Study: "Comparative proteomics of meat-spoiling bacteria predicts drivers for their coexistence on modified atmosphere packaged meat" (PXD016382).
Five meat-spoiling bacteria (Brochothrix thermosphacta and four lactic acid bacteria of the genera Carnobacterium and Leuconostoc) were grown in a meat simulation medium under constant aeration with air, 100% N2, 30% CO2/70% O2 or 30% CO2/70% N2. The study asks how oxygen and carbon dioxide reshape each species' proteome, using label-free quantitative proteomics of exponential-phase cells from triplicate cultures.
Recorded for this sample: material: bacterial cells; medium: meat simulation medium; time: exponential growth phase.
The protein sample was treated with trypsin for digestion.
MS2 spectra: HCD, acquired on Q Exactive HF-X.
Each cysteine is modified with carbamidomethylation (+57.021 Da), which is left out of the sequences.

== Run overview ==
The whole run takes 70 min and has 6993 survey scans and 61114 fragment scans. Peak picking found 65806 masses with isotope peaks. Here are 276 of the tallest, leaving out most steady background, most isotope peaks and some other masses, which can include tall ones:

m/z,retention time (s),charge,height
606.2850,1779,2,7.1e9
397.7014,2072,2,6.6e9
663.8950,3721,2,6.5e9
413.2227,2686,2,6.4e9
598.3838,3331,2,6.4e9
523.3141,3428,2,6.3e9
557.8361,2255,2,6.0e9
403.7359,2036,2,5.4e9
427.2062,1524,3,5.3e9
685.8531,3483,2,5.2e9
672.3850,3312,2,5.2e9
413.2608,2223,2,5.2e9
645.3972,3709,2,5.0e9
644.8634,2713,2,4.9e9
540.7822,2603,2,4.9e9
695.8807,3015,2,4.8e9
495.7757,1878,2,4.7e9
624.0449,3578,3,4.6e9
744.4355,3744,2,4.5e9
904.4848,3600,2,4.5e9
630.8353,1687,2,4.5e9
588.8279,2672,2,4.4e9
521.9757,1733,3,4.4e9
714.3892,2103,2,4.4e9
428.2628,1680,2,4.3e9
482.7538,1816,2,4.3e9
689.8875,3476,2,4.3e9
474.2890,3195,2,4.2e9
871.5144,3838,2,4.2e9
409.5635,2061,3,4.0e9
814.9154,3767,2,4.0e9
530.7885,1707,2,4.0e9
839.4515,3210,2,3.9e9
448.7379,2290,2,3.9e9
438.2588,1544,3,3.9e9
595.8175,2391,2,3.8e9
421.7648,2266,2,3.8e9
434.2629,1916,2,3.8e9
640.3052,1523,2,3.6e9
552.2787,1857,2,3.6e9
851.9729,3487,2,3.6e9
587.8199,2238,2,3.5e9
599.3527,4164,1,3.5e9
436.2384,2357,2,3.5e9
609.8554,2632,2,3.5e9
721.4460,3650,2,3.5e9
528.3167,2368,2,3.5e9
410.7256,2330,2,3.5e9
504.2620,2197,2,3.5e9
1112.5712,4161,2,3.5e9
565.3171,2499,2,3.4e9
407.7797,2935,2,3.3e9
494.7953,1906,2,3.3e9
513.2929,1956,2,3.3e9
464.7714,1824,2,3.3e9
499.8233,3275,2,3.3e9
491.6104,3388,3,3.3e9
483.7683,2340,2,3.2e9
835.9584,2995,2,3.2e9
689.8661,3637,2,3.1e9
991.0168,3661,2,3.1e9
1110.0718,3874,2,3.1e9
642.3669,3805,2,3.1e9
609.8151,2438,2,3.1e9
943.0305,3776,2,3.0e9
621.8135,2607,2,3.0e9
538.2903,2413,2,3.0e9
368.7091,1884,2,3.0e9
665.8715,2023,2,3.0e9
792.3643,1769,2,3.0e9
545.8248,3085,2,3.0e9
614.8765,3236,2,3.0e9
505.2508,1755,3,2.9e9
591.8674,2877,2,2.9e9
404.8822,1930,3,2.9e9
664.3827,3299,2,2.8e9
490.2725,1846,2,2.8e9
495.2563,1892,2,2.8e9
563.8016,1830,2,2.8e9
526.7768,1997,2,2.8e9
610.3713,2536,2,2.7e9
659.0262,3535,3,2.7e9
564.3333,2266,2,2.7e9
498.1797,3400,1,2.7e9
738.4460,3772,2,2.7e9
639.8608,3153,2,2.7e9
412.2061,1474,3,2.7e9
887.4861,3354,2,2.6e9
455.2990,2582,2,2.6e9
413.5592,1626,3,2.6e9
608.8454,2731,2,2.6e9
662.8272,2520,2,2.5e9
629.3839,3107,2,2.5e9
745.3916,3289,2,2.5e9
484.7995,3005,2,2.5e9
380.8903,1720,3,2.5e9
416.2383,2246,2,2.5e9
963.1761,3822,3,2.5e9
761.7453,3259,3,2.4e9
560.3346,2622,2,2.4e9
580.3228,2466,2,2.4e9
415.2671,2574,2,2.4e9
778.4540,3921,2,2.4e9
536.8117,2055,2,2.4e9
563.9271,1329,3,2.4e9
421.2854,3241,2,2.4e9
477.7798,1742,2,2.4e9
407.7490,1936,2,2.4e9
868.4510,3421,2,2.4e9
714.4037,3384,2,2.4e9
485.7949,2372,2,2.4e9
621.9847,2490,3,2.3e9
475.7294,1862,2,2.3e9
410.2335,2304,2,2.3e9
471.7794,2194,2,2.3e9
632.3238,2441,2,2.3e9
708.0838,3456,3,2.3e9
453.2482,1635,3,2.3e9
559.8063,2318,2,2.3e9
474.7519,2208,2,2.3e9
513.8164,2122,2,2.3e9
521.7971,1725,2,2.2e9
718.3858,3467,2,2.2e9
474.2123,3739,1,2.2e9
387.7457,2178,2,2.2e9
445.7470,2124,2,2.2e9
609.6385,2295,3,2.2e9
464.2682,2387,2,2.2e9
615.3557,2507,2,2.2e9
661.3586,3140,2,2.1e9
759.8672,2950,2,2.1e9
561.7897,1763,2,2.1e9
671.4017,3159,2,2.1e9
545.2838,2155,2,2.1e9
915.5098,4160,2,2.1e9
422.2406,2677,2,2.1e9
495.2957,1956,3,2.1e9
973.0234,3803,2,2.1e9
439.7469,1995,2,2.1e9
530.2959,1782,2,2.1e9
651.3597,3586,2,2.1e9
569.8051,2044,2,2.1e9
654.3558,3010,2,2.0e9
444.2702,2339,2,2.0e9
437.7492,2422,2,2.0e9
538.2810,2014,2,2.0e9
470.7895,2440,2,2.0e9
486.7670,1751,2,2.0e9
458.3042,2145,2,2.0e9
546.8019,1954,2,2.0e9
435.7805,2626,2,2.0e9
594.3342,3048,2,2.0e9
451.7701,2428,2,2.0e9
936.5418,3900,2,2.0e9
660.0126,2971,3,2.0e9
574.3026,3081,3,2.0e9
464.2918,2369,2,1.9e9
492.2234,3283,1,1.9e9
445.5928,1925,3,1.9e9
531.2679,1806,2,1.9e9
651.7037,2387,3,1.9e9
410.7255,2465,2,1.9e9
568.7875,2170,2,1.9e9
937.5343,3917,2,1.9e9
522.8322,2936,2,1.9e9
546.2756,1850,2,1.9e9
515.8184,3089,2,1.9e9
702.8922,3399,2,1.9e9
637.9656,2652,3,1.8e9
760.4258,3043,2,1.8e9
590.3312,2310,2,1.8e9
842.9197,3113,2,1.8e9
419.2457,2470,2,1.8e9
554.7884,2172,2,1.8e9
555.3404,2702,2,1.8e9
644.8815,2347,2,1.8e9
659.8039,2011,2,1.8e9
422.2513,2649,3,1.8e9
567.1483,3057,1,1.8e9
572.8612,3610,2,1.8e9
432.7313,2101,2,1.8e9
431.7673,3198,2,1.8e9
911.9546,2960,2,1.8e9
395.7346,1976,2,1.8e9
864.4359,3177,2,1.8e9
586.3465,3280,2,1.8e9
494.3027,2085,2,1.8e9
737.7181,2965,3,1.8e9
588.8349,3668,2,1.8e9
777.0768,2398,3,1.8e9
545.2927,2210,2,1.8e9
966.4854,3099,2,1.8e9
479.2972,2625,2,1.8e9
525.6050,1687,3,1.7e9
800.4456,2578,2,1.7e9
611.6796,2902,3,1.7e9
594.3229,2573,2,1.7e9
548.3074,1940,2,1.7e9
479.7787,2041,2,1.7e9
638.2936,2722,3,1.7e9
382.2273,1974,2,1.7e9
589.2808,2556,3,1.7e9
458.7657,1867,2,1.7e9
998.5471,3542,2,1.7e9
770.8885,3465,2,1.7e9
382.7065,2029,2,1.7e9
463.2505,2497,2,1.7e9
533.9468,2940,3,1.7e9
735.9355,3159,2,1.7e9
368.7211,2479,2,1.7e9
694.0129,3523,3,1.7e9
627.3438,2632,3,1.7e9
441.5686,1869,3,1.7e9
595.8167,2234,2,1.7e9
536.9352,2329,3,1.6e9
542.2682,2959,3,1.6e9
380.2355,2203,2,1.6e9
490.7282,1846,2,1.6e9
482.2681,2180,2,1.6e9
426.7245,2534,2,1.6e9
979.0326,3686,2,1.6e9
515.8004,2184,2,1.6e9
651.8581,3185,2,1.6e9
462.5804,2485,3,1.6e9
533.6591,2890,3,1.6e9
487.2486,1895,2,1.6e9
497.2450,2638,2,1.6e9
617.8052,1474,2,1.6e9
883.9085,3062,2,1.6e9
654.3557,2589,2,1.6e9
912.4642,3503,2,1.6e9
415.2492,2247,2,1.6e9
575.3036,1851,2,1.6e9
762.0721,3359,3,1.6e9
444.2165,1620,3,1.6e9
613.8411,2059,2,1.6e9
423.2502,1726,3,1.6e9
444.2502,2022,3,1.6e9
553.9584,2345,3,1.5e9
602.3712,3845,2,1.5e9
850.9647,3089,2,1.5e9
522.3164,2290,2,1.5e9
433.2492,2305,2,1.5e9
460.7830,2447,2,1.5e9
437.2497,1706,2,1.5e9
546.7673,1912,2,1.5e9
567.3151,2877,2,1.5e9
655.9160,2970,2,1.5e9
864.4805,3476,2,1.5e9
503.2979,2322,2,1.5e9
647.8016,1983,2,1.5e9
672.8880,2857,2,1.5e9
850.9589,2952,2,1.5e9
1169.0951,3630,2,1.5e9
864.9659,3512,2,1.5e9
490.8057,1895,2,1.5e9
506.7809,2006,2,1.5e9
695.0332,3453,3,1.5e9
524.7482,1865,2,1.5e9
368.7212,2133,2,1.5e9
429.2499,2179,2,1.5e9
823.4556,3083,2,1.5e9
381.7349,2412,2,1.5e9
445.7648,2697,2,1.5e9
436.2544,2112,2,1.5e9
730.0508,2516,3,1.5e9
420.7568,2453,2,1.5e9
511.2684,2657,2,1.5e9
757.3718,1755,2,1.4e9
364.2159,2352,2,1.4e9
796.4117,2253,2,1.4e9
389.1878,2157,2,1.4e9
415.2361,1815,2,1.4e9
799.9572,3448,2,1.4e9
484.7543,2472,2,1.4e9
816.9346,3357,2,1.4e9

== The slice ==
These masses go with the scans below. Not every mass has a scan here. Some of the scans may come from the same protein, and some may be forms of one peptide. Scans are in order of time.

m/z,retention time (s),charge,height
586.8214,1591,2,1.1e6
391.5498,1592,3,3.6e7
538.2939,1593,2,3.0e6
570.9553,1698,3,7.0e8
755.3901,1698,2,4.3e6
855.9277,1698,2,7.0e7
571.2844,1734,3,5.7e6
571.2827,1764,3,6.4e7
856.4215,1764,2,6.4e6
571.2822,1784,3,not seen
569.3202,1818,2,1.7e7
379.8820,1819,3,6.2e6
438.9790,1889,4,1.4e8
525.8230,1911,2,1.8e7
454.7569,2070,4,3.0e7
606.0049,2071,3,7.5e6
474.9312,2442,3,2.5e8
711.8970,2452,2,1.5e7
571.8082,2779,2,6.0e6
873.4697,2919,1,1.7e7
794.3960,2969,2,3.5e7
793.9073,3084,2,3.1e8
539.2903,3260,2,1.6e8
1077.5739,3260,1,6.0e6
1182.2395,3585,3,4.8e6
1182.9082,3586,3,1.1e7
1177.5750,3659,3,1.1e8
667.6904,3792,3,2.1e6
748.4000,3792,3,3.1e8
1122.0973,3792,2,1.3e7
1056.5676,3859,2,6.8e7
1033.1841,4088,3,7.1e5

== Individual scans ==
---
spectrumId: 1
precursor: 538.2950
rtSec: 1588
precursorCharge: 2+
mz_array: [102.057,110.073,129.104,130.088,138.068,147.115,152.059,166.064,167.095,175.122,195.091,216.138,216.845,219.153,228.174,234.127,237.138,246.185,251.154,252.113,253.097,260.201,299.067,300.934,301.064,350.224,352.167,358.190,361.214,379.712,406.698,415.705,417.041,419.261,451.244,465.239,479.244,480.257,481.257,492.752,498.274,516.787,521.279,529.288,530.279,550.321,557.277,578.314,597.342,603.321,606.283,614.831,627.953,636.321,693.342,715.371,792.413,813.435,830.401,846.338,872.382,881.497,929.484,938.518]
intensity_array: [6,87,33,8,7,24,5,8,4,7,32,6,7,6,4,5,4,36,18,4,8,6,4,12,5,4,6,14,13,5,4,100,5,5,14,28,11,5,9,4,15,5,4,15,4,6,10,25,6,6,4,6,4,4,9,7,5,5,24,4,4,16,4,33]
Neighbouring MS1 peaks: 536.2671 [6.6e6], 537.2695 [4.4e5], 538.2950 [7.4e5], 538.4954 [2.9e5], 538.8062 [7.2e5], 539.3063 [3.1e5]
Matches:
* HGGGGIVHDVK 0.99
Matched peaks:
  110.073 Imm-H
  129.104 y1-H2O
  130.088 y1-NH3
  147.115 y1
  167.095 a2
  195.091 b2
  228.174 y2-H2O
  237.138 int VH
  246.185 y2
  252.113 b3
  253.097 int HD
  350.224 int IVH
  352.167 int VHD
  358.190 b8^2
  361.214 y3
  406.698 b9-H2O^2
  415.705 b9^2
  451.244 a6
  465.239 b10^2
  479.244 b6
  498.274 y4
  529.288 prec-H2O^2
  550.321 a7
  578.314 b7
  597.342 y5
  715.371 b8
  830.401 b9
  881.497 y9
  938.518 y10

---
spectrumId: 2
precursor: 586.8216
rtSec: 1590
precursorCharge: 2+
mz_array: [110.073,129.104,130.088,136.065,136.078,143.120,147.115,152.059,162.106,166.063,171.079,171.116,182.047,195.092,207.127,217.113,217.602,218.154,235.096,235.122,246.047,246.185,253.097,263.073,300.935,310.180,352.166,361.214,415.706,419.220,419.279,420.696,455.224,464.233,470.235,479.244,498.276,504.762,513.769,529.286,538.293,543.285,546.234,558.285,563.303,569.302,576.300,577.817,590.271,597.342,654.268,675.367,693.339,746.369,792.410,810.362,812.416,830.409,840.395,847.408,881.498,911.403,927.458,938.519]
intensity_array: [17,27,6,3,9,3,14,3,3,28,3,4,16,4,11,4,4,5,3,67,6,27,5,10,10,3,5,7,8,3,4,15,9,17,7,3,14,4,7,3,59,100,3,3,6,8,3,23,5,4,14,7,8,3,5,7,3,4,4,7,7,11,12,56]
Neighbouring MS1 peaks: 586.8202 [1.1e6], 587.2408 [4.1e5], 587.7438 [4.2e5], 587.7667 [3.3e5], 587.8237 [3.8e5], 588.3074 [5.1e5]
Against scan 1, the neutral mass is about 97.05 Da heavier. Recurring here: scan 1's y1, y2, y3, y4, y5, y9 and y10. Moved by the same mass, divided by the ion's charge: that scan's b6 to 576.300 (b7 here), b7 to 675.367 (b8 here), b9 to 927.458 (b10 here), b9^2 to 464.233 (b10^2 here), b10^2 to 513.769 (b11^2 here).
Matches:
* PHGGGGIVHDVK 0.99
Matched peaks:
  110.073 Imm-H
  129.104 y1-H2O
  130.088 y1-NH3
  143.120 int GI-CO
  147.115 y1
  171.116 int GI
  195.092 int HG
  207.127 a2
  217.113 b2-H2O
  235.122 b2
  246.185 y2
  253.097 int HD
  352.166 int VHD
  361.214 y3
  455.224 b10-H2O^2
  464.233 b10^2
  498.276 y4
  504.762 b11-H2O^2
  513.769 b11^2
  529.286 y11-H2O^2
  538.293 y11^2
  558.285 b7-H2O
  576.300 b7
  577.817 prec-H2O^2
  597.342 y5
  675.367 b8
  881.498 y9
  927.458 b10
  938.519 y10

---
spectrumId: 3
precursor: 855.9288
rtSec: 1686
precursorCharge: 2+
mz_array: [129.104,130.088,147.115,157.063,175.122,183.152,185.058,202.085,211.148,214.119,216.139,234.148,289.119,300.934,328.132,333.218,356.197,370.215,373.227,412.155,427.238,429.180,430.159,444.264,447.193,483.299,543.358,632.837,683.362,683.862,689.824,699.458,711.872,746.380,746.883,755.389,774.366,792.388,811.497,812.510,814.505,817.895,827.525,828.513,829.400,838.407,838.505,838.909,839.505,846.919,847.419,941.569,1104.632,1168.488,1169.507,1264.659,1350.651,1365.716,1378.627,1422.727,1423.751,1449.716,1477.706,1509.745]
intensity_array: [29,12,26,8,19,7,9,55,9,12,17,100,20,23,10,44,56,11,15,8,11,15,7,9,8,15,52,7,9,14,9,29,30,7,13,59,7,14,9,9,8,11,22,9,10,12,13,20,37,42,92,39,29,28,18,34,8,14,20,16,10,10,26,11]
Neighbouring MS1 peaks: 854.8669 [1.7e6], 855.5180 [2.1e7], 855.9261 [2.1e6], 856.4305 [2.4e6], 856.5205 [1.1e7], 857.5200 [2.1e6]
Matches:
* SNSGTCYNQRPIVSK 0.99
Matched peaks:
  129.104 y1-H2O
  130.088 y1-NH3
  147.115 y1
  183.152 int PI-CO
  185.058 b2-NH3
  202.085 b2
  211.148 int PI
  216.139 y2-H2O
  234.148 y2
  289.119 b3
  328.132 b4-H2O
  333.218 y3
  429.180 b5-H2O
  430.159 b5-NH3
  447.193 b5
  543.358 y5
  632.837 y10^2
  683.362 y11^2
  683.862 y11^2 M+1
  689.824 b12^2
  699.458 y6
  711.872 y12^2
  746.380 y13-H2O^2
  746.883 y13-NH3^2
  755.389 y13^2
  774.366 b14-NH3^2
  827.525 y7
  846.919 prec-H2O^2
  847.419 prec-NH3^2
  941.569 y8
  1104.632 y9
  1168.488 b10
  1264.659 y10
  1350.651 a12
  1365.716 y11
  1378.627 b12
  1422.727 y12
  1449.716 a13
  1477.706 b13

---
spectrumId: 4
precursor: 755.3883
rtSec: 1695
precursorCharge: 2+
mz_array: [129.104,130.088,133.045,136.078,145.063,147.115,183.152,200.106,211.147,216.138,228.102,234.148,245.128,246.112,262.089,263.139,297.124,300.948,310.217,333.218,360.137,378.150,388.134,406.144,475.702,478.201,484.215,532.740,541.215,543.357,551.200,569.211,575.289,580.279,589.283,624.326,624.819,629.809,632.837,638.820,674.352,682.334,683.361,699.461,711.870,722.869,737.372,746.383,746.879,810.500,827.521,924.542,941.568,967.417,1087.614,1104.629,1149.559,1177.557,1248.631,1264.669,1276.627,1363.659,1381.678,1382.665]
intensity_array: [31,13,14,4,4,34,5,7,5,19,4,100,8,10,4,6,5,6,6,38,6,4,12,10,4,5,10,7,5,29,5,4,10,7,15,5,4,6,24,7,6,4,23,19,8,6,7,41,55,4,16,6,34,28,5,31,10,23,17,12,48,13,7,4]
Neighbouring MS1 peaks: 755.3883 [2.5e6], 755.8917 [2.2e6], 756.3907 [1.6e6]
Compared with scan 3, this peptide measures about 201.08 Da lighter. The two peak together, so the shorter may have broken off the longer in the ion source. Recurring here: scan 3's y6, y7, y8, y9, y10, y10^2, y11^2 and y12^2. Shifted by that mass, divided by the ion's charge: scan 3's b5 to 246.112 (b3 here), b10 to 967.417 (b8 here), b12 to 1177.557 (b10 here), b12^2 to 589.283 (b10^2 here), b13 to 1276.627 (b11 here).
Matches:
* SGTCYNQRPIVSK 0.99
Matched peaks:
  129.104 y1-H2O
  130.088 y1-NH3
  133.045 Imm-C(cam)
  136.078 Imm-Y
  145.063 b2
  147.115 y1
  183.152 int PI-CO
  211.147 int PI
  216.138 y2-H2O
  228.102 b3-H2O
  234.148 y2
  246.112 b3
  262.089 int TC
  310.217 int PIV
  333.218 y3
  378.150 a4
  388.134 b4-H2O
  406.144 b4
  475.702 b8-NH3^2
  484.215 b8^2
  532.740 b9^2
  541.215 a5
  543.357 y5
  551.200 b5-H2O
  569.211 b5
  580.279 b10-H2O^2
  589.283 b10^2
  624.326 y10-NH3^2
  629.809 b11-H2O^2
  632.837 y10^2
  638.820 b11^2
  674.352 y11-H2O^2
  682.334 b12^2
  683.361 y11^2
  699.461 y6
  711.870 y12^2
  746.383 prec-H2O^2
  746.879 prec-NH3^2
  810.500 y7-NH3
  827.521 y7
  924.542 y8-NH3
  941.568 y8
  967.417 b8
  1087.614 y9-NH3
  1104.629 y9
  1149.559 a10
  1177.557 b10
  1248.631 a11
  1264.669 y10
  1276.627 b11
  1363.659 b12

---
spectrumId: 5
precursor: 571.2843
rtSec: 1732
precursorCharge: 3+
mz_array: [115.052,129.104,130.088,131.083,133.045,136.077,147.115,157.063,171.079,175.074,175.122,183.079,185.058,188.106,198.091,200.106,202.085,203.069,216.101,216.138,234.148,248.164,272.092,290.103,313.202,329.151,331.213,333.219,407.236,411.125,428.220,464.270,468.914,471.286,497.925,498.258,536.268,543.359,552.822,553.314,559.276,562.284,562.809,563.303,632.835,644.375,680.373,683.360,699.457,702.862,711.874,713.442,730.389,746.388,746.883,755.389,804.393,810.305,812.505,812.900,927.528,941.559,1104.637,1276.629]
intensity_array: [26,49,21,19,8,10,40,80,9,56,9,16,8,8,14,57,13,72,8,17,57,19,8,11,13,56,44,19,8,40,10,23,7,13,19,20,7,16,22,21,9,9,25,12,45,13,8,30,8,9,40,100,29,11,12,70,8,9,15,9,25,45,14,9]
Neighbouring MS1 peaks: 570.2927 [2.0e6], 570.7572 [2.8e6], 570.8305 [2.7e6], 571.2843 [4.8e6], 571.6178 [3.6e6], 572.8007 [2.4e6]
Compared with scan 3, the neutral mass is about 0.99 Da heavier. Shared peaks include that scan's y5, y6, y8, y9, y10^2, y11^2, y12^2 and y13^2. Moved by the same mass: scan 3's b2 to 203.069, b3 to 290.103.
Matches:
* SN[Deamidated]SGTCYNQRPIVSK 0.95
Matched peaks:
  129.104 y1-H2O
  130.088 y1-NH3
  133.045 Imm-C(cam)
  136.077 Imm-Y
  147.115 y1
  175.074 a2
  185.058 b2-H2O
  203.069 b2
  216.138 y2-H2O
  234.148 y2
  272.092 b3-H2O
  290.103 b3
  333.219 y3
  471.286 y8^2
  543.359 y5
  552.822 y9^2
  562.284 int YNQR
  632.835 y10^2
  683.360 y11^2
  699.457 y6
  702.862 y12-H2O^2
  711.874 y12^2
  746.388 y13-H2O^2
  746.883 y13-NH3^2
  755.389 y13^2
  804.393 y14-NH3^2
  812.900 y14^2
  941.559 y8
  1104.637 y9

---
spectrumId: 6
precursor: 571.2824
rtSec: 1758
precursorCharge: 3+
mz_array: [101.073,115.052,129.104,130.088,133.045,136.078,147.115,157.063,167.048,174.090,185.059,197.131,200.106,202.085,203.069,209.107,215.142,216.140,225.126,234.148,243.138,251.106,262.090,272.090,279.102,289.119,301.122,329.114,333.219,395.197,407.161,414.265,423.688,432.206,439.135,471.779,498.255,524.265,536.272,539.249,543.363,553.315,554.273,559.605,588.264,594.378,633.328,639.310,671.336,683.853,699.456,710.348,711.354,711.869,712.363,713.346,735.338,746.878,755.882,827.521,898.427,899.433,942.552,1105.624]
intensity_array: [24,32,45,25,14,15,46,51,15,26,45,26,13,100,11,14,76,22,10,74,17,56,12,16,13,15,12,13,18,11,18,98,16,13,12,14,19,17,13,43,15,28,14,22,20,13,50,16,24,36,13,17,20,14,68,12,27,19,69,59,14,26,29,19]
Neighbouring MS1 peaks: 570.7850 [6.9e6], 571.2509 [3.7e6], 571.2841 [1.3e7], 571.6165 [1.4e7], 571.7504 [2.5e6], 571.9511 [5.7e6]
Same precursor as scan 5 and at about the same time. A modification may sit on another residue here, which would move the fragments between the two sites. The peaks in common include that scan's y1, y2, y3, y5 and y6.
Matches:
* SNSGTCYN[Deamidated]QRPIVSK 0.99
Matched peaks:
  101.073 Imm-Q
  129.104 y1-H2O
  130.088 y1-NH3
  133.045 Imm-C(cam)
  136.078 Imm-Y
  147.115 y1
  174.090 a2
  185.059 b2-NH3
  202.085 b2
  215.142 y4-NH3^2
  216.140 y2-H2O
  234.148 y2
  251.106 int YN[Deamidated]-CO
  262.090 int TC
  272.090 b3-NH3
  279.102 int YN[Deamidated]
  289.119 b3
  329.114 b4-NH3
  333.219 y3
  407.161 int YN[Deamidated]Q
  414.265 y7^2
  439.135 int CYN[Deamidated]
  471.779 y8^2
  543.363 y5
  553.315 y9^2
  633.328 y10^2
  683.853 y11^2
  699.456 y6
  712.363 y12^2
  746.878 y13-H2O^2
  755.882 y13^2
  827.521 y7
  942.552 y8
  1105.624 y9

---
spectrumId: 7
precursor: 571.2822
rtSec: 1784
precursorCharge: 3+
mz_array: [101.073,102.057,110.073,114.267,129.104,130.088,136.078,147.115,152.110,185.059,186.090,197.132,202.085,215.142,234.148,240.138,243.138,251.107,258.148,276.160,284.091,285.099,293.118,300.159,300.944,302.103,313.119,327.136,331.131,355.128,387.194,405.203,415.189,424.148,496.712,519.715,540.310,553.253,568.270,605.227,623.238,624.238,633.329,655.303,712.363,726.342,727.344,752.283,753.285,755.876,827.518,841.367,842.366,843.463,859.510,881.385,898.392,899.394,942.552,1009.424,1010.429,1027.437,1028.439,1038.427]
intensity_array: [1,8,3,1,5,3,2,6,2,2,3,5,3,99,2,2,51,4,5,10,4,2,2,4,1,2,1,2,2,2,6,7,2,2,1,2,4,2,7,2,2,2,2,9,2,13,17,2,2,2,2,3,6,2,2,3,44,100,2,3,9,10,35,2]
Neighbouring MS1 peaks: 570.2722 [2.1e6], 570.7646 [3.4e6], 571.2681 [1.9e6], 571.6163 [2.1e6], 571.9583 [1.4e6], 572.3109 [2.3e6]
Same precursor as scan 6 and at about the same time. Shared peaks include scan 6's b2, y1, y2, y7, y8, y10^2, y12^2 and y13^2.
Matches:
* SNSGTCYN[Deamidated]QRPIVSK 0.95
Matched peaks:
  101.073 Imm-Q
  129.104 y1-H2O
  130.088 y1-NH3
  136.078 Imm-Y
  147.115 y1
  185.059 b2-NH3
  202.085 b2
  215.142 y4-NH3^2
  234.148 y2
  633.329 y10^2
  712.363 y12^2
  752.283 b7-H2O
  755.876 y13^2
  827.518 y7
  942.552 y8

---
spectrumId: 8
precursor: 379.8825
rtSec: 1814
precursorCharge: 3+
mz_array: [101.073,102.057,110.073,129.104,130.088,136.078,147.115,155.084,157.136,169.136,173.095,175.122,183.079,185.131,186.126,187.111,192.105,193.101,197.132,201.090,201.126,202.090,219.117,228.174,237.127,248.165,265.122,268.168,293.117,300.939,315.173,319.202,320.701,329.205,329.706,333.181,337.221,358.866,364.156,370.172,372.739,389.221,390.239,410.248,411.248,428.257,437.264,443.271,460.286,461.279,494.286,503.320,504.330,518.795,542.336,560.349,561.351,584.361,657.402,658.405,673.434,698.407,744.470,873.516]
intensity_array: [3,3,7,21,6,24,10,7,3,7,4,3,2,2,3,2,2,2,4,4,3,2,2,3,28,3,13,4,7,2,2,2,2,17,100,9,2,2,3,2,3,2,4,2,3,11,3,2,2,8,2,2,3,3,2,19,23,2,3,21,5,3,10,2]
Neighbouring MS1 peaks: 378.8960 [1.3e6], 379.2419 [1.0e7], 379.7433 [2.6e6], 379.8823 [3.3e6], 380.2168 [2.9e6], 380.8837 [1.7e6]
Matches:
* TYEAIVKGEK 0.99
Matched peaks:
  102.057 Imm-E
  129.104 y1-H2O
  130.088 y1-NH3
  136.078 Imm-Y
  147.115 y1
  237.127 a2
  265.122 b2
  315.173 y3-H2O
  333.181 y3
  337.221 y6^2
  364.156 int YEA
  372.739 y7^2
  428.257 y8-H2O^2
  437.264 y8^2
  443.271 y4-H2O
  461.279 y4
  518.795 y9^2
  542.336 y5-H2O
  560.349 y5
  673.434 y6
  744.470 y7
  873.516 y8

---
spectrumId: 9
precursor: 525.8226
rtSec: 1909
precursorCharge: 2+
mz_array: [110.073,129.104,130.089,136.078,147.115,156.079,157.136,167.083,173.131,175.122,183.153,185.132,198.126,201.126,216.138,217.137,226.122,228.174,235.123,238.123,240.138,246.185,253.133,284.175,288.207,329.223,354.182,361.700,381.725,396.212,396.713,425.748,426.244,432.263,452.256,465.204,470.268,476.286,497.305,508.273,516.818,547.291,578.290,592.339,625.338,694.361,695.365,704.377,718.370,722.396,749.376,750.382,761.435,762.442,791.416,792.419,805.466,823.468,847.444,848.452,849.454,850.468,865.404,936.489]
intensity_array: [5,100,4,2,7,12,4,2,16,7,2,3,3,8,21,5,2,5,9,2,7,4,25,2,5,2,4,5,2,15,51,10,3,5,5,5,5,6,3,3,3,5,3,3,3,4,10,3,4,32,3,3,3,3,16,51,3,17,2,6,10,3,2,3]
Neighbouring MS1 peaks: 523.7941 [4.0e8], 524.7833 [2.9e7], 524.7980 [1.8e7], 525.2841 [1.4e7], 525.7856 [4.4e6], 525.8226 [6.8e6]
Matches:
* VKTYEAIVK 0.90
Matched peaks:
  129.104 y1-H2O
  130.089 y1-NH3
  136.078 Imm-Y
  147.115 y1
  228.174 b2
  246.185 y2
  329.223 b3
  476.286 y8^2
  516.818 prec-H2O^2
  823.468 y7
Probable second peptide in the scan: GSIPFDKER/2 at m/z 524.78, with y1 175.122, y3 432.263, y4 547.291, y5 694.361, y6 791.416

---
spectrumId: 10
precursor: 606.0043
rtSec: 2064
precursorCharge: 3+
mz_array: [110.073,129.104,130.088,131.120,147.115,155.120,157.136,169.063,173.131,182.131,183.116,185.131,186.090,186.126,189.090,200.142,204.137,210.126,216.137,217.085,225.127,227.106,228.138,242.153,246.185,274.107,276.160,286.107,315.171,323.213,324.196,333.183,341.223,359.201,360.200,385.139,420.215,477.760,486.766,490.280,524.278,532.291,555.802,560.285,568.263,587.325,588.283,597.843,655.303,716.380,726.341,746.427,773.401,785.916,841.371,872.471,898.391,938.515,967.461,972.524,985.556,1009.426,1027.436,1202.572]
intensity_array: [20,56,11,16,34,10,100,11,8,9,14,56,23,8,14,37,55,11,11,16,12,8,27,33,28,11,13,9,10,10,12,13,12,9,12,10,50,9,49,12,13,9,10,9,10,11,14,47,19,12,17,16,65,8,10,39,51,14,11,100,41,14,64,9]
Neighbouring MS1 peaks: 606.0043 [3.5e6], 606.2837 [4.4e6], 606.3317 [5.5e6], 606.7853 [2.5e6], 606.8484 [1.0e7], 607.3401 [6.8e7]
Relative to scan 2, this peptide measures about 643.36 Da heavier. Shared peaks include scan 2's y1, y2 and y10. Moved by the same mass, divided by the ion's charge: that scan's b10^2 to 785.916 (b16^2 here).
Matches:
* DTSLKVPHGGGGIVHDVK 0.60
Matched peaks:
  110.073 Imm-H
  129.104 y1-H2O
  130.088 y1-NH3
  147.115 y1
  189.090 a2
  217.085 b2
  246.185 y2
  286.107 b3-H2O
  785.916 b16^2
  938.515 y10
Probable second peptide in the scan: ALEGDASYEEK/2 at m/z 606.28, with b2 185.131, y2 276.160, y5 655.303, y6 726.341, y7 841.371, y8 898.391, y9 1027.436

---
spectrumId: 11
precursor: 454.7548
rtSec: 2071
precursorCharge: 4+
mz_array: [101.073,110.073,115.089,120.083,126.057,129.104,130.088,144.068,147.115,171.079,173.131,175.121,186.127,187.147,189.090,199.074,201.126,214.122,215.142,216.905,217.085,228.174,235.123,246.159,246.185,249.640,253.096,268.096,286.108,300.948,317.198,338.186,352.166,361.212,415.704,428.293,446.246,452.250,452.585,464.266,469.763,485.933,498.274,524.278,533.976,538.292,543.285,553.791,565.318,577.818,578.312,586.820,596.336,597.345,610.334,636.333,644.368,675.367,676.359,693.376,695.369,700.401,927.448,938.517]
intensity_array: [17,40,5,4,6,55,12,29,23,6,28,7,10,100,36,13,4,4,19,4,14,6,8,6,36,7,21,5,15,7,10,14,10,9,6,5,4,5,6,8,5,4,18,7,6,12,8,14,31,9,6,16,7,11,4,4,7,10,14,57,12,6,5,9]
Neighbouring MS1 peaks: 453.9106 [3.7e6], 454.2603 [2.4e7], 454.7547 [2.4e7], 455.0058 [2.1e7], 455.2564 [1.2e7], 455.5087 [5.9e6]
Against scan 2, this peptide measures about 643.36 Da heavier. The peaks in common include scan 2's y1, y2, y3, y4, y5, y10 and y11^2.
Matches:
* DTSLKVPHGGGGIVHDVK 0.99
Matched peaks:
  110.073 Imm-H
  129.104 y1-H2O
  130.088 y1-NH3
  147.115 y1
  189.090 a2
  199.074 b2-H2O
  217.085 b2
  228.174 y2-H2O
  246.185 y2
  249.640 y4^2
  286.108 b3-H2O
  352.166 int VHD
  361.212 y3
  428.293 int SLKV
  469.763 y10^2
  485.933 b15^3
  498.274 y4
  524.278 b16^3
  533.976 y16^3
  538.292 y11^2
  553.791 b12^2
  577.818 y12-H2O^2
  578.312 y12-NH3^2
  586.820 y12^2
  597.345 y5
  610.334 b13^2
  644.368 b6
  700.401 y14^2
  938.517 y10
Probable second peptide in the scan: TLQTFAAR/2 at m/z 454.26, with y1 175.121, b2 215.142, y2 246.159, y3 317.198, y4 464.266, y5 565.318, y6 693.376

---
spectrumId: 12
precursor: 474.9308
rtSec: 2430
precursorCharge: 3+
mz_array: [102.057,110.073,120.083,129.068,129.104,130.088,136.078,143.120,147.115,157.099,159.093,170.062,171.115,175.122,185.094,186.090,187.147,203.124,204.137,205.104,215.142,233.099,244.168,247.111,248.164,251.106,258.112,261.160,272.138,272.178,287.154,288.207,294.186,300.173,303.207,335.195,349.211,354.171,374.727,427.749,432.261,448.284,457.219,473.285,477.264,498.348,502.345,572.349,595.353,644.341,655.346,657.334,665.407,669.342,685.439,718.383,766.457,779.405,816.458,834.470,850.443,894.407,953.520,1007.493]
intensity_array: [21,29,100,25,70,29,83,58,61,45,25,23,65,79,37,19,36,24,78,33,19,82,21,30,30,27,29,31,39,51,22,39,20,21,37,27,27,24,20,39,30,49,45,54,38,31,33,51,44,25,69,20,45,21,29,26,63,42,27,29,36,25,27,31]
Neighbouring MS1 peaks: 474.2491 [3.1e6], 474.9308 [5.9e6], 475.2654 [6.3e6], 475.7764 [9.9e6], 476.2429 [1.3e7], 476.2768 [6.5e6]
Matches:
* IGAEVHDGDLLVGK 0.99
Matched peaks:
  102.057 Imm-E
  110.073 Imm-H
  129.104 y1-H2O
  130.088 y1-NH3
  143.120 a2
  147.115 y1
  171.115 b2
  204.137 y2
  258.112 int GAE
  303.207 y3
  477.264 y9^2
  655.346 y13^2
  816.458 y8
  894.407 b9
  953.520 y9
  1007.493 b10

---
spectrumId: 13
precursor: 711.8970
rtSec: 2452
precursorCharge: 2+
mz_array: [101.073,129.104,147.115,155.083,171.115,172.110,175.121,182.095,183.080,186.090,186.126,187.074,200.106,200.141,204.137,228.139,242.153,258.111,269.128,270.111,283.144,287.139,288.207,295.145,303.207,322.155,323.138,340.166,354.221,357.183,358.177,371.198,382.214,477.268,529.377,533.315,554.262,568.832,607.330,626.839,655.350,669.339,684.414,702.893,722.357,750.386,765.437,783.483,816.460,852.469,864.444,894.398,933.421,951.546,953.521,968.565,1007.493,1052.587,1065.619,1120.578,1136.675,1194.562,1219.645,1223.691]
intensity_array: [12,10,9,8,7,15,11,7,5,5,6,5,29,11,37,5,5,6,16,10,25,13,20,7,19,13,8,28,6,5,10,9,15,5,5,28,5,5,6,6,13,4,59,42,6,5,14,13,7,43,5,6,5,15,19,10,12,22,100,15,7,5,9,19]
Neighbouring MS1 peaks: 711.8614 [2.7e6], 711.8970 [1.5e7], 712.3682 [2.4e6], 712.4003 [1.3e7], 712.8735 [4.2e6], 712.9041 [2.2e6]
The same neutral mass as scan 12, at another charge and at about the same time. Recurring here: that scan's b10, y1, y2, y3, y8, y9, y9^2 and y13^2.
Matches:
* IGAEVHDGDLLVGK 0.99
Matched peaks:
  129.104 y1-H2O
  147.115 y1
  171.115 b2
  186.126 y2-H2O
  204.137 y2
  242.153 b3
  258.111 int GAE
  303.207 y3
  357.183 int GAEV
  371.198 b4
  477.268 y9^2
  529.377 y5
  607.330 b6
  626.839 y12^2
  655.350 y13^2
  702.893 prec-H2O^2
  722.357 b7
  816.460 y8
  953.521 y9
  1007.493 b10
  1052.587 y10
  1120.578 b11
  1219.645 b12

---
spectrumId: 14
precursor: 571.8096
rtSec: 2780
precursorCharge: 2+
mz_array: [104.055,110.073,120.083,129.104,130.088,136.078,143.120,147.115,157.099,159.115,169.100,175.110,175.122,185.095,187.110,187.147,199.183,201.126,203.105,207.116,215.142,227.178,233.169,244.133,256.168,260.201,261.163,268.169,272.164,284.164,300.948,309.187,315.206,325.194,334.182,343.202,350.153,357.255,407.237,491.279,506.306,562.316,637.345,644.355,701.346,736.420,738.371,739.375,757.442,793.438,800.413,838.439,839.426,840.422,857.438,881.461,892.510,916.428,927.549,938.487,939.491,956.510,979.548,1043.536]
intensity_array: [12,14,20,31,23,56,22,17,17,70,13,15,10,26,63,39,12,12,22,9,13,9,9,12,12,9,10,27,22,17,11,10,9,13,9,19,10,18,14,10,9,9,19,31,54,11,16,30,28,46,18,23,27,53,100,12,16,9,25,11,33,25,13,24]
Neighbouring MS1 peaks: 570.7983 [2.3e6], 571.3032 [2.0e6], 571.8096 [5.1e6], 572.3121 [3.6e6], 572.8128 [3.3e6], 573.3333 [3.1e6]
Matches:
* VSVGVMYM[Oxidation]IK 0.95
Matched peaks:
  104.055 Imm-M
  129.104 y1-H2O
  130.088 y1-NH3
  136.078 Imm-Y
  147.115 y1
  159.115 a2
  169.100 b2-H2O
  187.110 b2
  244.133 int SVG
  256.168 int VGV
  260.201 y2
  268.169 b3-H2O
  315.206 a4
  325.194 b4-H2O
  343.202 b4
  407.237 y3
  506.306 y4-CH4SO
  637.345 y5-CH4SO
  701.346 y5
  736.420 y6-CH4SO
  793.438 y7-CH4SO
  800.413 y6
  857.438 y7
  892.510 y8-CH4SO
  939.491 y8-NH3
  956.510 y8
  979.548 y9-CH4SO
  1043.536 y9
Probable second peptide in the scan: TIGIIGGGQLGR/2 at m/z 571.35, with y1 175.122, b2 215.142, b3 272.164, y7 644.355, y8 757.442, y10 927.549

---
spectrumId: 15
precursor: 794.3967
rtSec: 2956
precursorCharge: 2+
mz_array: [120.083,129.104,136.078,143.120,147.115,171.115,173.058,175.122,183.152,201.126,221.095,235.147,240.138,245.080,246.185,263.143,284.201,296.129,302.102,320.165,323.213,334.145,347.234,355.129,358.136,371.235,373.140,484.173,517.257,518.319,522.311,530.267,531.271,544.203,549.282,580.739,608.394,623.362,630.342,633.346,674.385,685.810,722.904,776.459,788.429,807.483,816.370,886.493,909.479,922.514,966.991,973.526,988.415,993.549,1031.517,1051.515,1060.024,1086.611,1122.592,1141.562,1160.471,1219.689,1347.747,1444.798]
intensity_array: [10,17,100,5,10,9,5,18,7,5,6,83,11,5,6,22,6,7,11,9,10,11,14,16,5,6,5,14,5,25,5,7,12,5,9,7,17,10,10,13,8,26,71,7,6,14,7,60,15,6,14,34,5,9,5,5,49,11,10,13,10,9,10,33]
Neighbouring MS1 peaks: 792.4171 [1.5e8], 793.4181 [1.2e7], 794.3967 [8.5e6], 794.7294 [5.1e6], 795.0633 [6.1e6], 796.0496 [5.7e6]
Matches:
* EAGDELSPGVN[Deamidated]MLVR 0.99
Matched peaks:
  175.122 y1
  355.129 b4-H2O
  373.140 b4
  484.173 b5-H2O
  518.319 y4
  633.346 y5
  886.493 y8
  973.526 y9
  1086.611 y10

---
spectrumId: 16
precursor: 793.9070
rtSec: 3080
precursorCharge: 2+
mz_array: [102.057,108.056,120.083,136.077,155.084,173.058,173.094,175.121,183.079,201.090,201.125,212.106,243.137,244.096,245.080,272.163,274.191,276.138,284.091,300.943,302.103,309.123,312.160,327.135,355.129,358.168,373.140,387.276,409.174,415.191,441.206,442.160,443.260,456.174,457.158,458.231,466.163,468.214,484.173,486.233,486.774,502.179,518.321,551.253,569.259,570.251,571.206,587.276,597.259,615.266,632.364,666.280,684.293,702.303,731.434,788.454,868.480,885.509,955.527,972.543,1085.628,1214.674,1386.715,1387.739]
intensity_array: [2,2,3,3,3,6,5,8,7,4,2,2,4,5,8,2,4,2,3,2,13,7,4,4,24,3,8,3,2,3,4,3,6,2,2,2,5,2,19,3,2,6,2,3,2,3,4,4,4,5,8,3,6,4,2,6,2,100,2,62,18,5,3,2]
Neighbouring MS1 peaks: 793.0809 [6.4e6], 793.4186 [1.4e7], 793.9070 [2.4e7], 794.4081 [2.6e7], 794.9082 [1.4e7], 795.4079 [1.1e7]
Against scan 15, the neutral mass is about 0.98 Da lighter. The peaks in common include scan 15's b4, y1 and y4. Shifted by that mass: scan 15's y5 to 632.364, y8 to 885.509, y9 to 972.543, y10 to 1085.628.
Matches:
* EAGDELSPGVNMLVR 0.99
Matched peaks:
  102.057 a1
  155.084 int PG
  173.058 int GD
  173.094 a2
  175.121 y1
  183.079 b2-H2O
  201.090 b2
  201.125 int LS
  243.137 int EL
  244.096 int AGD
  245.080 int DE
  274.191 y2
  284.091 int GDE-H2O
  302.103 int GDE
  355.129 b4-H2O
  358.168 int DEL
  373.140 b4
  387.276 y3
  415.191 int GDEL
  443.260 y8^2
  484.173 b5-H2O
  486.774 y9^2
  518.321 y4
  587.276 a6
  597.259 b6-H2O
  615.266 b6
  632.364 y5
  684.293 b7-H2O
  702.303 b7
  731.434 y6
  788.454 y7
  868.480 y8-NH3
  885.509 y8
  972.543 y9
  1085.628 y10
  1214.674 y11
  1386.715 y13

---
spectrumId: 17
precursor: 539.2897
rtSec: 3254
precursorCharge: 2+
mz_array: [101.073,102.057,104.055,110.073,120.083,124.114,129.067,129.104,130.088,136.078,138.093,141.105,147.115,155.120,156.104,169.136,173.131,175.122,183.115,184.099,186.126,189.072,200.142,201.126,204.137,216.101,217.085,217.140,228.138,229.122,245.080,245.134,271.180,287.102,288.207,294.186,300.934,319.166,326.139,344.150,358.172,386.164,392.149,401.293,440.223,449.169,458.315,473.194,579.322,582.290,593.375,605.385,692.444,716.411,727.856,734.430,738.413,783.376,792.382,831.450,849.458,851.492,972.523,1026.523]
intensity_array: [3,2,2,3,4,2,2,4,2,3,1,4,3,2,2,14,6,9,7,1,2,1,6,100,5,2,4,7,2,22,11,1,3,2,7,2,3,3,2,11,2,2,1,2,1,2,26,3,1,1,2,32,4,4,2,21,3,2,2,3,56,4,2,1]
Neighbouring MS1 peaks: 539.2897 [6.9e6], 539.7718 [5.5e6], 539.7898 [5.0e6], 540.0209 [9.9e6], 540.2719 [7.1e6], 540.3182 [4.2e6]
Matches:
* DLDEFGIIR 0.99
Matched peaks:
  102.057 Imm-E
  120.083 Imm-F
  175.122 y1
  201.126 a2
  217.085 int DE-CO
  229.122 b2
  245.080 int DE
  271.180 y2-NH3
  288.207 y2
  326.139 b3-H2O
  344.150 b3
  392.149 int DEF
  401.293 y3
  458.315 y4
  473.194 b4
  605.385 y5
  734.430 y6
  831.450 y7-H2O
  849.458 y7

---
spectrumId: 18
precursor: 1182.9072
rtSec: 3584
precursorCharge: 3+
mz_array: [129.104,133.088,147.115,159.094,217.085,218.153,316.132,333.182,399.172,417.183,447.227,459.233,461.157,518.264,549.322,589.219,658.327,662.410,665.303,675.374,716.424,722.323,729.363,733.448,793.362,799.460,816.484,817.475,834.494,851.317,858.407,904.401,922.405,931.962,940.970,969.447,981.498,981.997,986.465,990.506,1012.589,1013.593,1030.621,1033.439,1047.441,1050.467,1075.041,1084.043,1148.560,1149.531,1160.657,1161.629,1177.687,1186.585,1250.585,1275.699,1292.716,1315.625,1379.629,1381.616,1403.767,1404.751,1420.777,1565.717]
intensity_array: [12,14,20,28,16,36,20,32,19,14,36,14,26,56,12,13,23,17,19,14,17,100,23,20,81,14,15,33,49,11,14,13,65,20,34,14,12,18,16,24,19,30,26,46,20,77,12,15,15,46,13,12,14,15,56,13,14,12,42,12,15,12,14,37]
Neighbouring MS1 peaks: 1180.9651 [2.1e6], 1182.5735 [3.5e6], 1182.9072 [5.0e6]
Matches:
* QLGIHIATPVFDGASEEDVWETVQEAGM[Oxidation]ANDAK selected as M+2 0.99
Matched peaks:
  129.104 y1-H2O
  147.115 y1
  159.094 Imm-W
  217.085 int SE
  218.153 y2
  316.132 int WE
  333.182 y3
  399.172 int WET-H2O
  417.183 int WET
  447.227 y4
  459.233 int PVFD
  461.157 int SEED
  518.264 y5
  549.322 b5
  658.327 y7-CH4SO
  662.410 b6
  665.303 y6
  675.374 b13^2
  716.424 b7-NH3
  722.323 y7
  729.363 y8-CH4SO
  733.448 b7
  793.362 y8
  816.484 b8-H2O
  817.475 b8-NH3
  834.494 b8
  858.407 y9-CH4SO
  904.401 y9-H2O
  922.405 y9
  931.962 b18-H2O^2
  940.970 b18^2
  981.498 b19-H2O^2
  981.997 b19-NH3^2
  986.465 y10-CH4SO
  990.506 b19^2
  1013.593 b10-NH3
  1030.621 b10
  1033.439 y10-NH3
  1050.467 y10
  1149.531 y11
  1160.657 b11-NH3
  1177.687 b11
  1186.585 y12-CH4SO
  1250.585 y12
  1275.699 b12-NH3
  1292.716 b12
  1315.625 y13-CH4SO
  1379.629 y13
  1420.777 b14
  1565.717 y14

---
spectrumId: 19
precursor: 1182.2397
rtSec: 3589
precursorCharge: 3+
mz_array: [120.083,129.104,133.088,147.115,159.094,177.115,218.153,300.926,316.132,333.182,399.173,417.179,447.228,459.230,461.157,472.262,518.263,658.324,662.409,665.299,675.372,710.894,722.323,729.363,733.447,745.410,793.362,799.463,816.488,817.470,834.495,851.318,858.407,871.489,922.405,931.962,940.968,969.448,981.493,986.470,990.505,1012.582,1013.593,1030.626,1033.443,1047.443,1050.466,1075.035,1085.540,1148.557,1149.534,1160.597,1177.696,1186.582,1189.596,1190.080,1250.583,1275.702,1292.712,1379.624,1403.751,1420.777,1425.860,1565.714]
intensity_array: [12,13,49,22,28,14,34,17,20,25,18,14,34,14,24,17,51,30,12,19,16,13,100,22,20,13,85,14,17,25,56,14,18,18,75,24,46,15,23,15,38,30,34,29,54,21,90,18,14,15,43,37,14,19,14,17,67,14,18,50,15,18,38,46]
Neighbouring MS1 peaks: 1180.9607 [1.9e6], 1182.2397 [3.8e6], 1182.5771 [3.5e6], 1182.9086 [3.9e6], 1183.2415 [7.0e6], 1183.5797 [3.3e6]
Matches:
* QLGIHIATPVFDGASEEDVWETVQEAGM[Oxidation]ANDAK 0.99
Matched peaks:
  120.083 Imm-F
  129.104 y1-H2O
  147.115 y1
  159.094 Imm-W
  218.153 y2
  316.132 int WE
  333.182 y3
  447.228 y4
  459.230 int PVFD
  461.157 int SEED
  518.263 y5
  658.324 y7-CH4SO
  662.409 b6
  665.299 y6
  675.372 b13^2
  710.894 b14^2
  722.323 y7
  729.363 y8-CH4SO
  733.447 b7
  745.410 b15-H2O^2
  793.362 y8
  816.488 b8-H2O
  817.470 b8-NH3
  834.495 b8
  858.407 y9-CH4SO
  922.405 y9
  931.962 b18-H2O^2
  940.968 b18^2
  981.493 b19-H2O^2
  986.470 y10-CH4SO
  990.505 b19^2
  1013.593 b10-NH3
  1030.626 b10
  1033.443 y10-NH3
  1050.466 y10
  1075.035 b20-NH3^2
  1085.540 y11-CH4SO
  1149.534 y11
  1177.696 b11
  1186.582 y12-CH4SO
  1189.596 b22-H2O^2
  1190.080 b22-NH3^2
  1250.583 y12
  1275.702 b12-NH3
  1292.712 b12
  1379.624 y13
  1403.751 b14-NH3
  1420.777 b14
  1565.714 y14

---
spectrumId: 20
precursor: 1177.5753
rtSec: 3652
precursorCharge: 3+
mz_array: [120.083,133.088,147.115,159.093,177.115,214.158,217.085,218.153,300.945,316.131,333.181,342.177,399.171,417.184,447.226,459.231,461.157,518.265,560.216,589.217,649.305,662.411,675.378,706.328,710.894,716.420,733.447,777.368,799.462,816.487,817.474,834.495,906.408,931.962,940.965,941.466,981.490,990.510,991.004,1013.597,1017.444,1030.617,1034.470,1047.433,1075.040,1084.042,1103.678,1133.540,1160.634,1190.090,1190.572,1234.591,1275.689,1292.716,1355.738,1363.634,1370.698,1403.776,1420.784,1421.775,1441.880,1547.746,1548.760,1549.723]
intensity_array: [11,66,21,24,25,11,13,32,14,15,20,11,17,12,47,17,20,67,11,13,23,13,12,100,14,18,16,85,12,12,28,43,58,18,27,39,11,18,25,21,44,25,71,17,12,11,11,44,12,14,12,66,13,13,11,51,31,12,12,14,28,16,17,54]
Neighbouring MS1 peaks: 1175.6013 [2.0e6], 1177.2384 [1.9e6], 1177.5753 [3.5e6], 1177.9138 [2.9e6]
Matches:
* QLGIHIATPVFDGASEEDVWETVQEAGMANDAK selected as M+2 0.99
Matched peaks:
  120.083 Imm-F
  147.115 y1
  159.093 Imm-W
  214.158 a2
  217.085 int SE
  218.153 y2
  316.131 int WE
  333.181 y3
  399.171 int WET-H2O
  417.184 int WET
  447.226 y4
  459.231 int PVFD
  461.157 int SEED
  518.265 y5
  649.305 y6
  662.411 b6
  675.378 b13^2
  706.328 y7
  710.894 b14^2
  716.420 b7-NH3
  733.447 b7
  777.368 y8
  816.487 b8-H2O
  817.474 b8-NH3
  834.495 b8
  906.408 y9
  931.962 b18-H2O^2
  940.965 b18^2
  941.466 b18^2 M+1
  981.490 b19-H2O^2
  990.510 b19^2
  991.004 b19^2 M+1
  1013.597 b10-NH3
  1017.444 y10-NH3
  1030.617 b10
  1034.470 y10
  1075.040 b20-NH3^2
  1133.540 y11
  1234.591 y12
  1275.689 b12-NH3
  1292.716 b12
  1363.634 y13
  1420.784 b14
  1421.775 b14 M+1
  1549.723 y14

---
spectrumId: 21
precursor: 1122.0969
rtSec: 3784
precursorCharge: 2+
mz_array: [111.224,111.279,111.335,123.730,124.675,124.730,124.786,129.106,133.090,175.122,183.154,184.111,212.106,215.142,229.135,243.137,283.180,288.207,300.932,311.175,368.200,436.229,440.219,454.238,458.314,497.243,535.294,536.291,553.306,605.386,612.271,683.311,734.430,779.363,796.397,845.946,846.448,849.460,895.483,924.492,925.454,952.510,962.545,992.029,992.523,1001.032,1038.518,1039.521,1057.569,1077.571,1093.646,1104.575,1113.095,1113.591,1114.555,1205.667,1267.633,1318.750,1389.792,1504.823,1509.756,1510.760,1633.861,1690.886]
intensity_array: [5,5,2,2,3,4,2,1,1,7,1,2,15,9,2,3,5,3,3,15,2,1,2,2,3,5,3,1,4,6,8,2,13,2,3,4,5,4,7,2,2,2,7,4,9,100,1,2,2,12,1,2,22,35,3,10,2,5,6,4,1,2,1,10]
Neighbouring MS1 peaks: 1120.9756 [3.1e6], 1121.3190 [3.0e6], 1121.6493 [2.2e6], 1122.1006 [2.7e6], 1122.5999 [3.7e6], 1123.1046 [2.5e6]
Relative to scan 17, this peptide measures about 1165.61 Da heavier. Shared peaks include scan 17's y1, y2, y4, y5, y6 and y7. Moved by the same mass: that scan's b3 to 1509.756 (b14 here).
Matches:
* EIPNVGEDALKDLDEFGIIR 0.99
Matched peaks:
  175.122 y1
  184.111 int PN-CO
  212.106 int PN
  215.142 a2
  243.137 b2
  288.207 y2
  311.175 int PNV
  368.200 int PNVG
  436.229 b4-H2O
  454.238 b4
  458.314 y4
  497.243 int PNVGE
  535.294 b5-H2O
  553.306 b5
  605.386 y5
  612.271 int PNVGED
  734.430 y6
  845.946 y15^2
  846.448 y15^2 M+1
  849.460 y7
  895.483 y16^2
  952.510 y17^2
  962.545 y8
  992.029 y18-H2O^2
  992.523 y18-NH3^2
  1001.032 y18^2
  1038.518 b10
  1057.569 y19^2
  1077.571 y9
  1113.095 prec-H2O^2
  1113.591 prec-NH3^2
  1205.667 y10
  1318.750 y11
  1389.792 y12
  1504.823 y13
  1509.756 b14
  1510.760 b14 M+1
  1633.861 y14
  1690.886 y15

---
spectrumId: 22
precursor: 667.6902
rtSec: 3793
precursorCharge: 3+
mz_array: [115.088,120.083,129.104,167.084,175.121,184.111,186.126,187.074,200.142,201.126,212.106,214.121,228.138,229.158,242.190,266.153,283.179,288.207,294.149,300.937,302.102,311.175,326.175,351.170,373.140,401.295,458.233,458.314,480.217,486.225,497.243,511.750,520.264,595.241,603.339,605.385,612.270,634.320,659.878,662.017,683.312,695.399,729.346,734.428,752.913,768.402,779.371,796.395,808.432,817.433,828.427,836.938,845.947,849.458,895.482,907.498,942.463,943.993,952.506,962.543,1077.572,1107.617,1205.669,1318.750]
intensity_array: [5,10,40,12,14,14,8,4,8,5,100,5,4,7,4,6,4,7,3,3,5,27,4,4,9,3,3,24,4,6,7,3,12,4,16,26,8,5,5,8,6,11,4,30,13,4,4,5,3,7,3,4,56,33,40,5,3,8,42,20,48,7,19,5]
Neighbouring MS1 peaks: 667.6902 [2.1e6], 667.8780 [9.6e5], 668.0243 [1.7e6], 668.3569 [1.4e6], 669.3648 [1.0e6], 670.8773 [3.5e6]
Against scan 21, the neutral mass is about 242.13 Da lighter. The two peak together, so the shorter may have broken off the longer in the ion source. Shared peaks include scan 21's y7, y8, y9, y10, y11, y15^2, y16^2 and y17^2. Shifted by that mass: scan 21's b4 to 212.106 (b2 here), b5 to 311.175 (b3 here), b10 to 796.395 (b8 here).
Matches:
* PNVGEDALKDLDEFGIIR 0.99
Matched peaks:
  120.083 Imm-F
  175.121 y1
  184.111 a2
  186.126 int NV-CO
  187.074 int GE
  212.106 b2
  214.121 int NV
  242.190 int LK
  283.179 a3
  288.207 y2
  294.149 b3-NH3
  302.102 int GED
  311.175 b3
  351.170 b4-NH3
  373.140 int GEDA
  401.295 y3
  458.314 y4
  480.217 b5-NH3
  497.243 b5
  511.750 b10-NH3^2
  520.264 b10^2
  595.241 b6-NH3
  603.339 y10^2
  605.385 y5
  612.270 b6
  634.320 b12^2
  659.878 y11^2
  662.017 prec-NH3^3
  683.312 b7
  695.399 y12^2
  734.428 y6
  752.913 y13^2
  768.402 a8
  779.371 b8-NH3
  796.395 b8
  808.432 y14-H2O^2
  817.433 y14^2
  836.938 y15-H2O^2
  845.947 y15^2
  849.458 y7
  895.482 y16^2
  943.993 y17-NH3^2
  952.506 y17^2
  962.543 y8
  1077.572 y9
  1205.669 y10
  1318.750 y11

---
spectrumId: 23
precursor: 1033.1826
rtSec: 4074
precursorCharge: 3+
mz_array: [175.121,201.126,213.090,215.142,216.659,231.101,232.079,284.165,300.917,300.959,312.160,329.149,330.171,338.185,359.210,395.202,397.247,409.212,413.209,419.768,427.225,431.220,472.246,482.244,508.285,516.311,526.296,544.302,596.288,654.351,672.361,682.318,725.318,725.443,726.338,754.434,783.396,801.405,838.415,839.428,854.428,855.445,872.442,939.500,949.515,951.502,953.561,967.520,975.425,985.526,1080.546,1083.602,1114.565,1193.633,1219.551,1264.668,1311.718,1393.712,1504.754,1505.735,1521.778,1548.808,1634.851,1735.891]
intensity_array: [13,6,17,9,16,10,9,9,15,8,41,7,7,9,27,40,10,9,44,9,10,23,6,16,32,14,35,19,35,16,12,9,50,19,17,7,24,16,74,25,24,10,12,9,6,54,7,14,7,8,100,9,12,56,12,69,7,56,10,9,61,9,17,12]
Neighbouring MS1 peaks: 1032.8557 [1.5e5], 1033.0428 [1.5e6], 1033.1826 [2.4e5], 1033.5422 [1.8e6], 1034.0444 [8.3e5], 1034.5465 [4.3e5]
Matches:
* IMPEEDM[Oxidation]PFLPDGTPVDIMLNPLGVPSR selected as M+1 0.20
* IMPEEDMPYLPDGTPVDIMLNPLGVPSR selected as M+1 0.10
* IM[Oxidation]PEEDMPFLPDGTPVDIMLNPLGVPSR selected as M+1 0.05
Matched peaks (top candidate):
  175.121 y1
  359.210 y3
  725.443 y7
  754.434 y14^2
  939.500 y18^2
  1083.602 y10
  1219.551 b10
  1311.718 y12

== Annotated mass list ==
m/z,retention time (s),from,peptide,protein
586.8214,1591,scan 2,PHGGGGIVHDVK,rpoB
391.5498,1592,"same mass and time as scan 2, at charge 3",PHGGGGIVHDVK,rpoB
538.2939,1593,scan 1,HGGGGIVHDVK,rpoB
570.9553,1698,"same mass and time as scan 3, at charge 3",SNSGTCYNQRPIVSK,rpoB
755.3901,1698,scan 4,SGTCYNQRPIVSK,rpoB
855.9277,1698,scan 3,SNSGTCYNQRPIVSK,rpoB
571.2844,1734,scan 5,SN[Deamidated]SGTCYNQRPIVSK,rpoB
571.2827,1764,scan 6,SNSGTCYN[Deamidated]QRPIVSK,rpoB
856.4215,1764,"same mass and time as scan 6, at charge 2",SNSGTCYN[Deamidated]QRPIVSK,rpoB
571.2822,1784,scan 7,SNSGTCYN[Deamidated]QRPIVSK,rpoB
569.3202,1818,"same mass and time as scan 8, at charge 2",TYEAIVKGEK,rpoB
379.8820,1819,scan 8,TYEAIVKGEK,rpoB
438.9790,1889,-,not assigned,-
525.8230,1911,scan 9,VKTYEAIVK,rpoB
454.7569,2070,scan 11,DTSLKVPHGGGGIVHDVK,rpoB
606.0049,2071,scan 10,DTSLKVPHGGGGIVHDVK (uncertain),"rpoB, if the peptide is right"
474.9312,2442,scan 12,IGAEVHDGDLLVGK,rpoB
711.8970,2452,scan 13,IGAEVHDGDLLVGK,rpoB
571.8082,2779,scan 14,VSVGVMYM[Oxidation]IK,rpoB
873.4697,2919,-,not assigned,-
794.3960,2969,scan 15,EAGDELSPGVN[Deamidated]MLVR,rpoB
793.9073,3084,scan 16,EAGDELSPGVNMLVR,rpoB
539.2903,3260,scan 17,DLDEFGIIR,rpoB
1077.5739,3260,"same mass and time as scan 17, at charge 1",DLDEFGIIR,rpoB
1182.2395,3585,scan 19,QLGIHIATPVFDGASEEDVWETVQEAGM[Oxidation]ANDAK,rpoB
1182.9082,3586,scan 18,QLGIHIATPVFDGASEEDVWETVQEAGM[Oxidation]ANDAK selected as M+2,rpoB
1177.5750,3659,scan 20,QLGIHIATPVFDGASEEDVWETVQEAGMANDAK selected as M+2,rpoB
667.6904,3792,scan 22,PNVGEDALKDLDEFGIIR,rpoB
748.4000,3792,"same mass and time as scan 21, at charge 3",EIPNVGEDALKDLDEFGIIR,rpoB
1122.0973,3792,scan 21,EIPNVGEDALKDLDEFGIIR,rpoB
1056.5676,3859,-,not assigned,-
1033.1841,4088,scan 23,IMPEEDM[Oxidation]PFLPDGTPVDIMLNPLGVPSR selected as M+1 (only a guess),"rpoB, if the peptide is right"

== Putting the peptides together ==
- Scans 1, 2, 3, 4, 5, 6, 7, 8, 9, 11, 12, 13, 14, 15, 16, 17, 18, 19, 20, 21 and 22: 14 peptides of DNA-directed RNA polymerase subunit beta (rpoB, A0A5F0MW99). These scans cover residues 717-731, 811-844, 873-890, 895-909, 981-1013, 1029-1038 and 1106-1117 of its 1194 residues. Scans 10 and 23 may belong here too.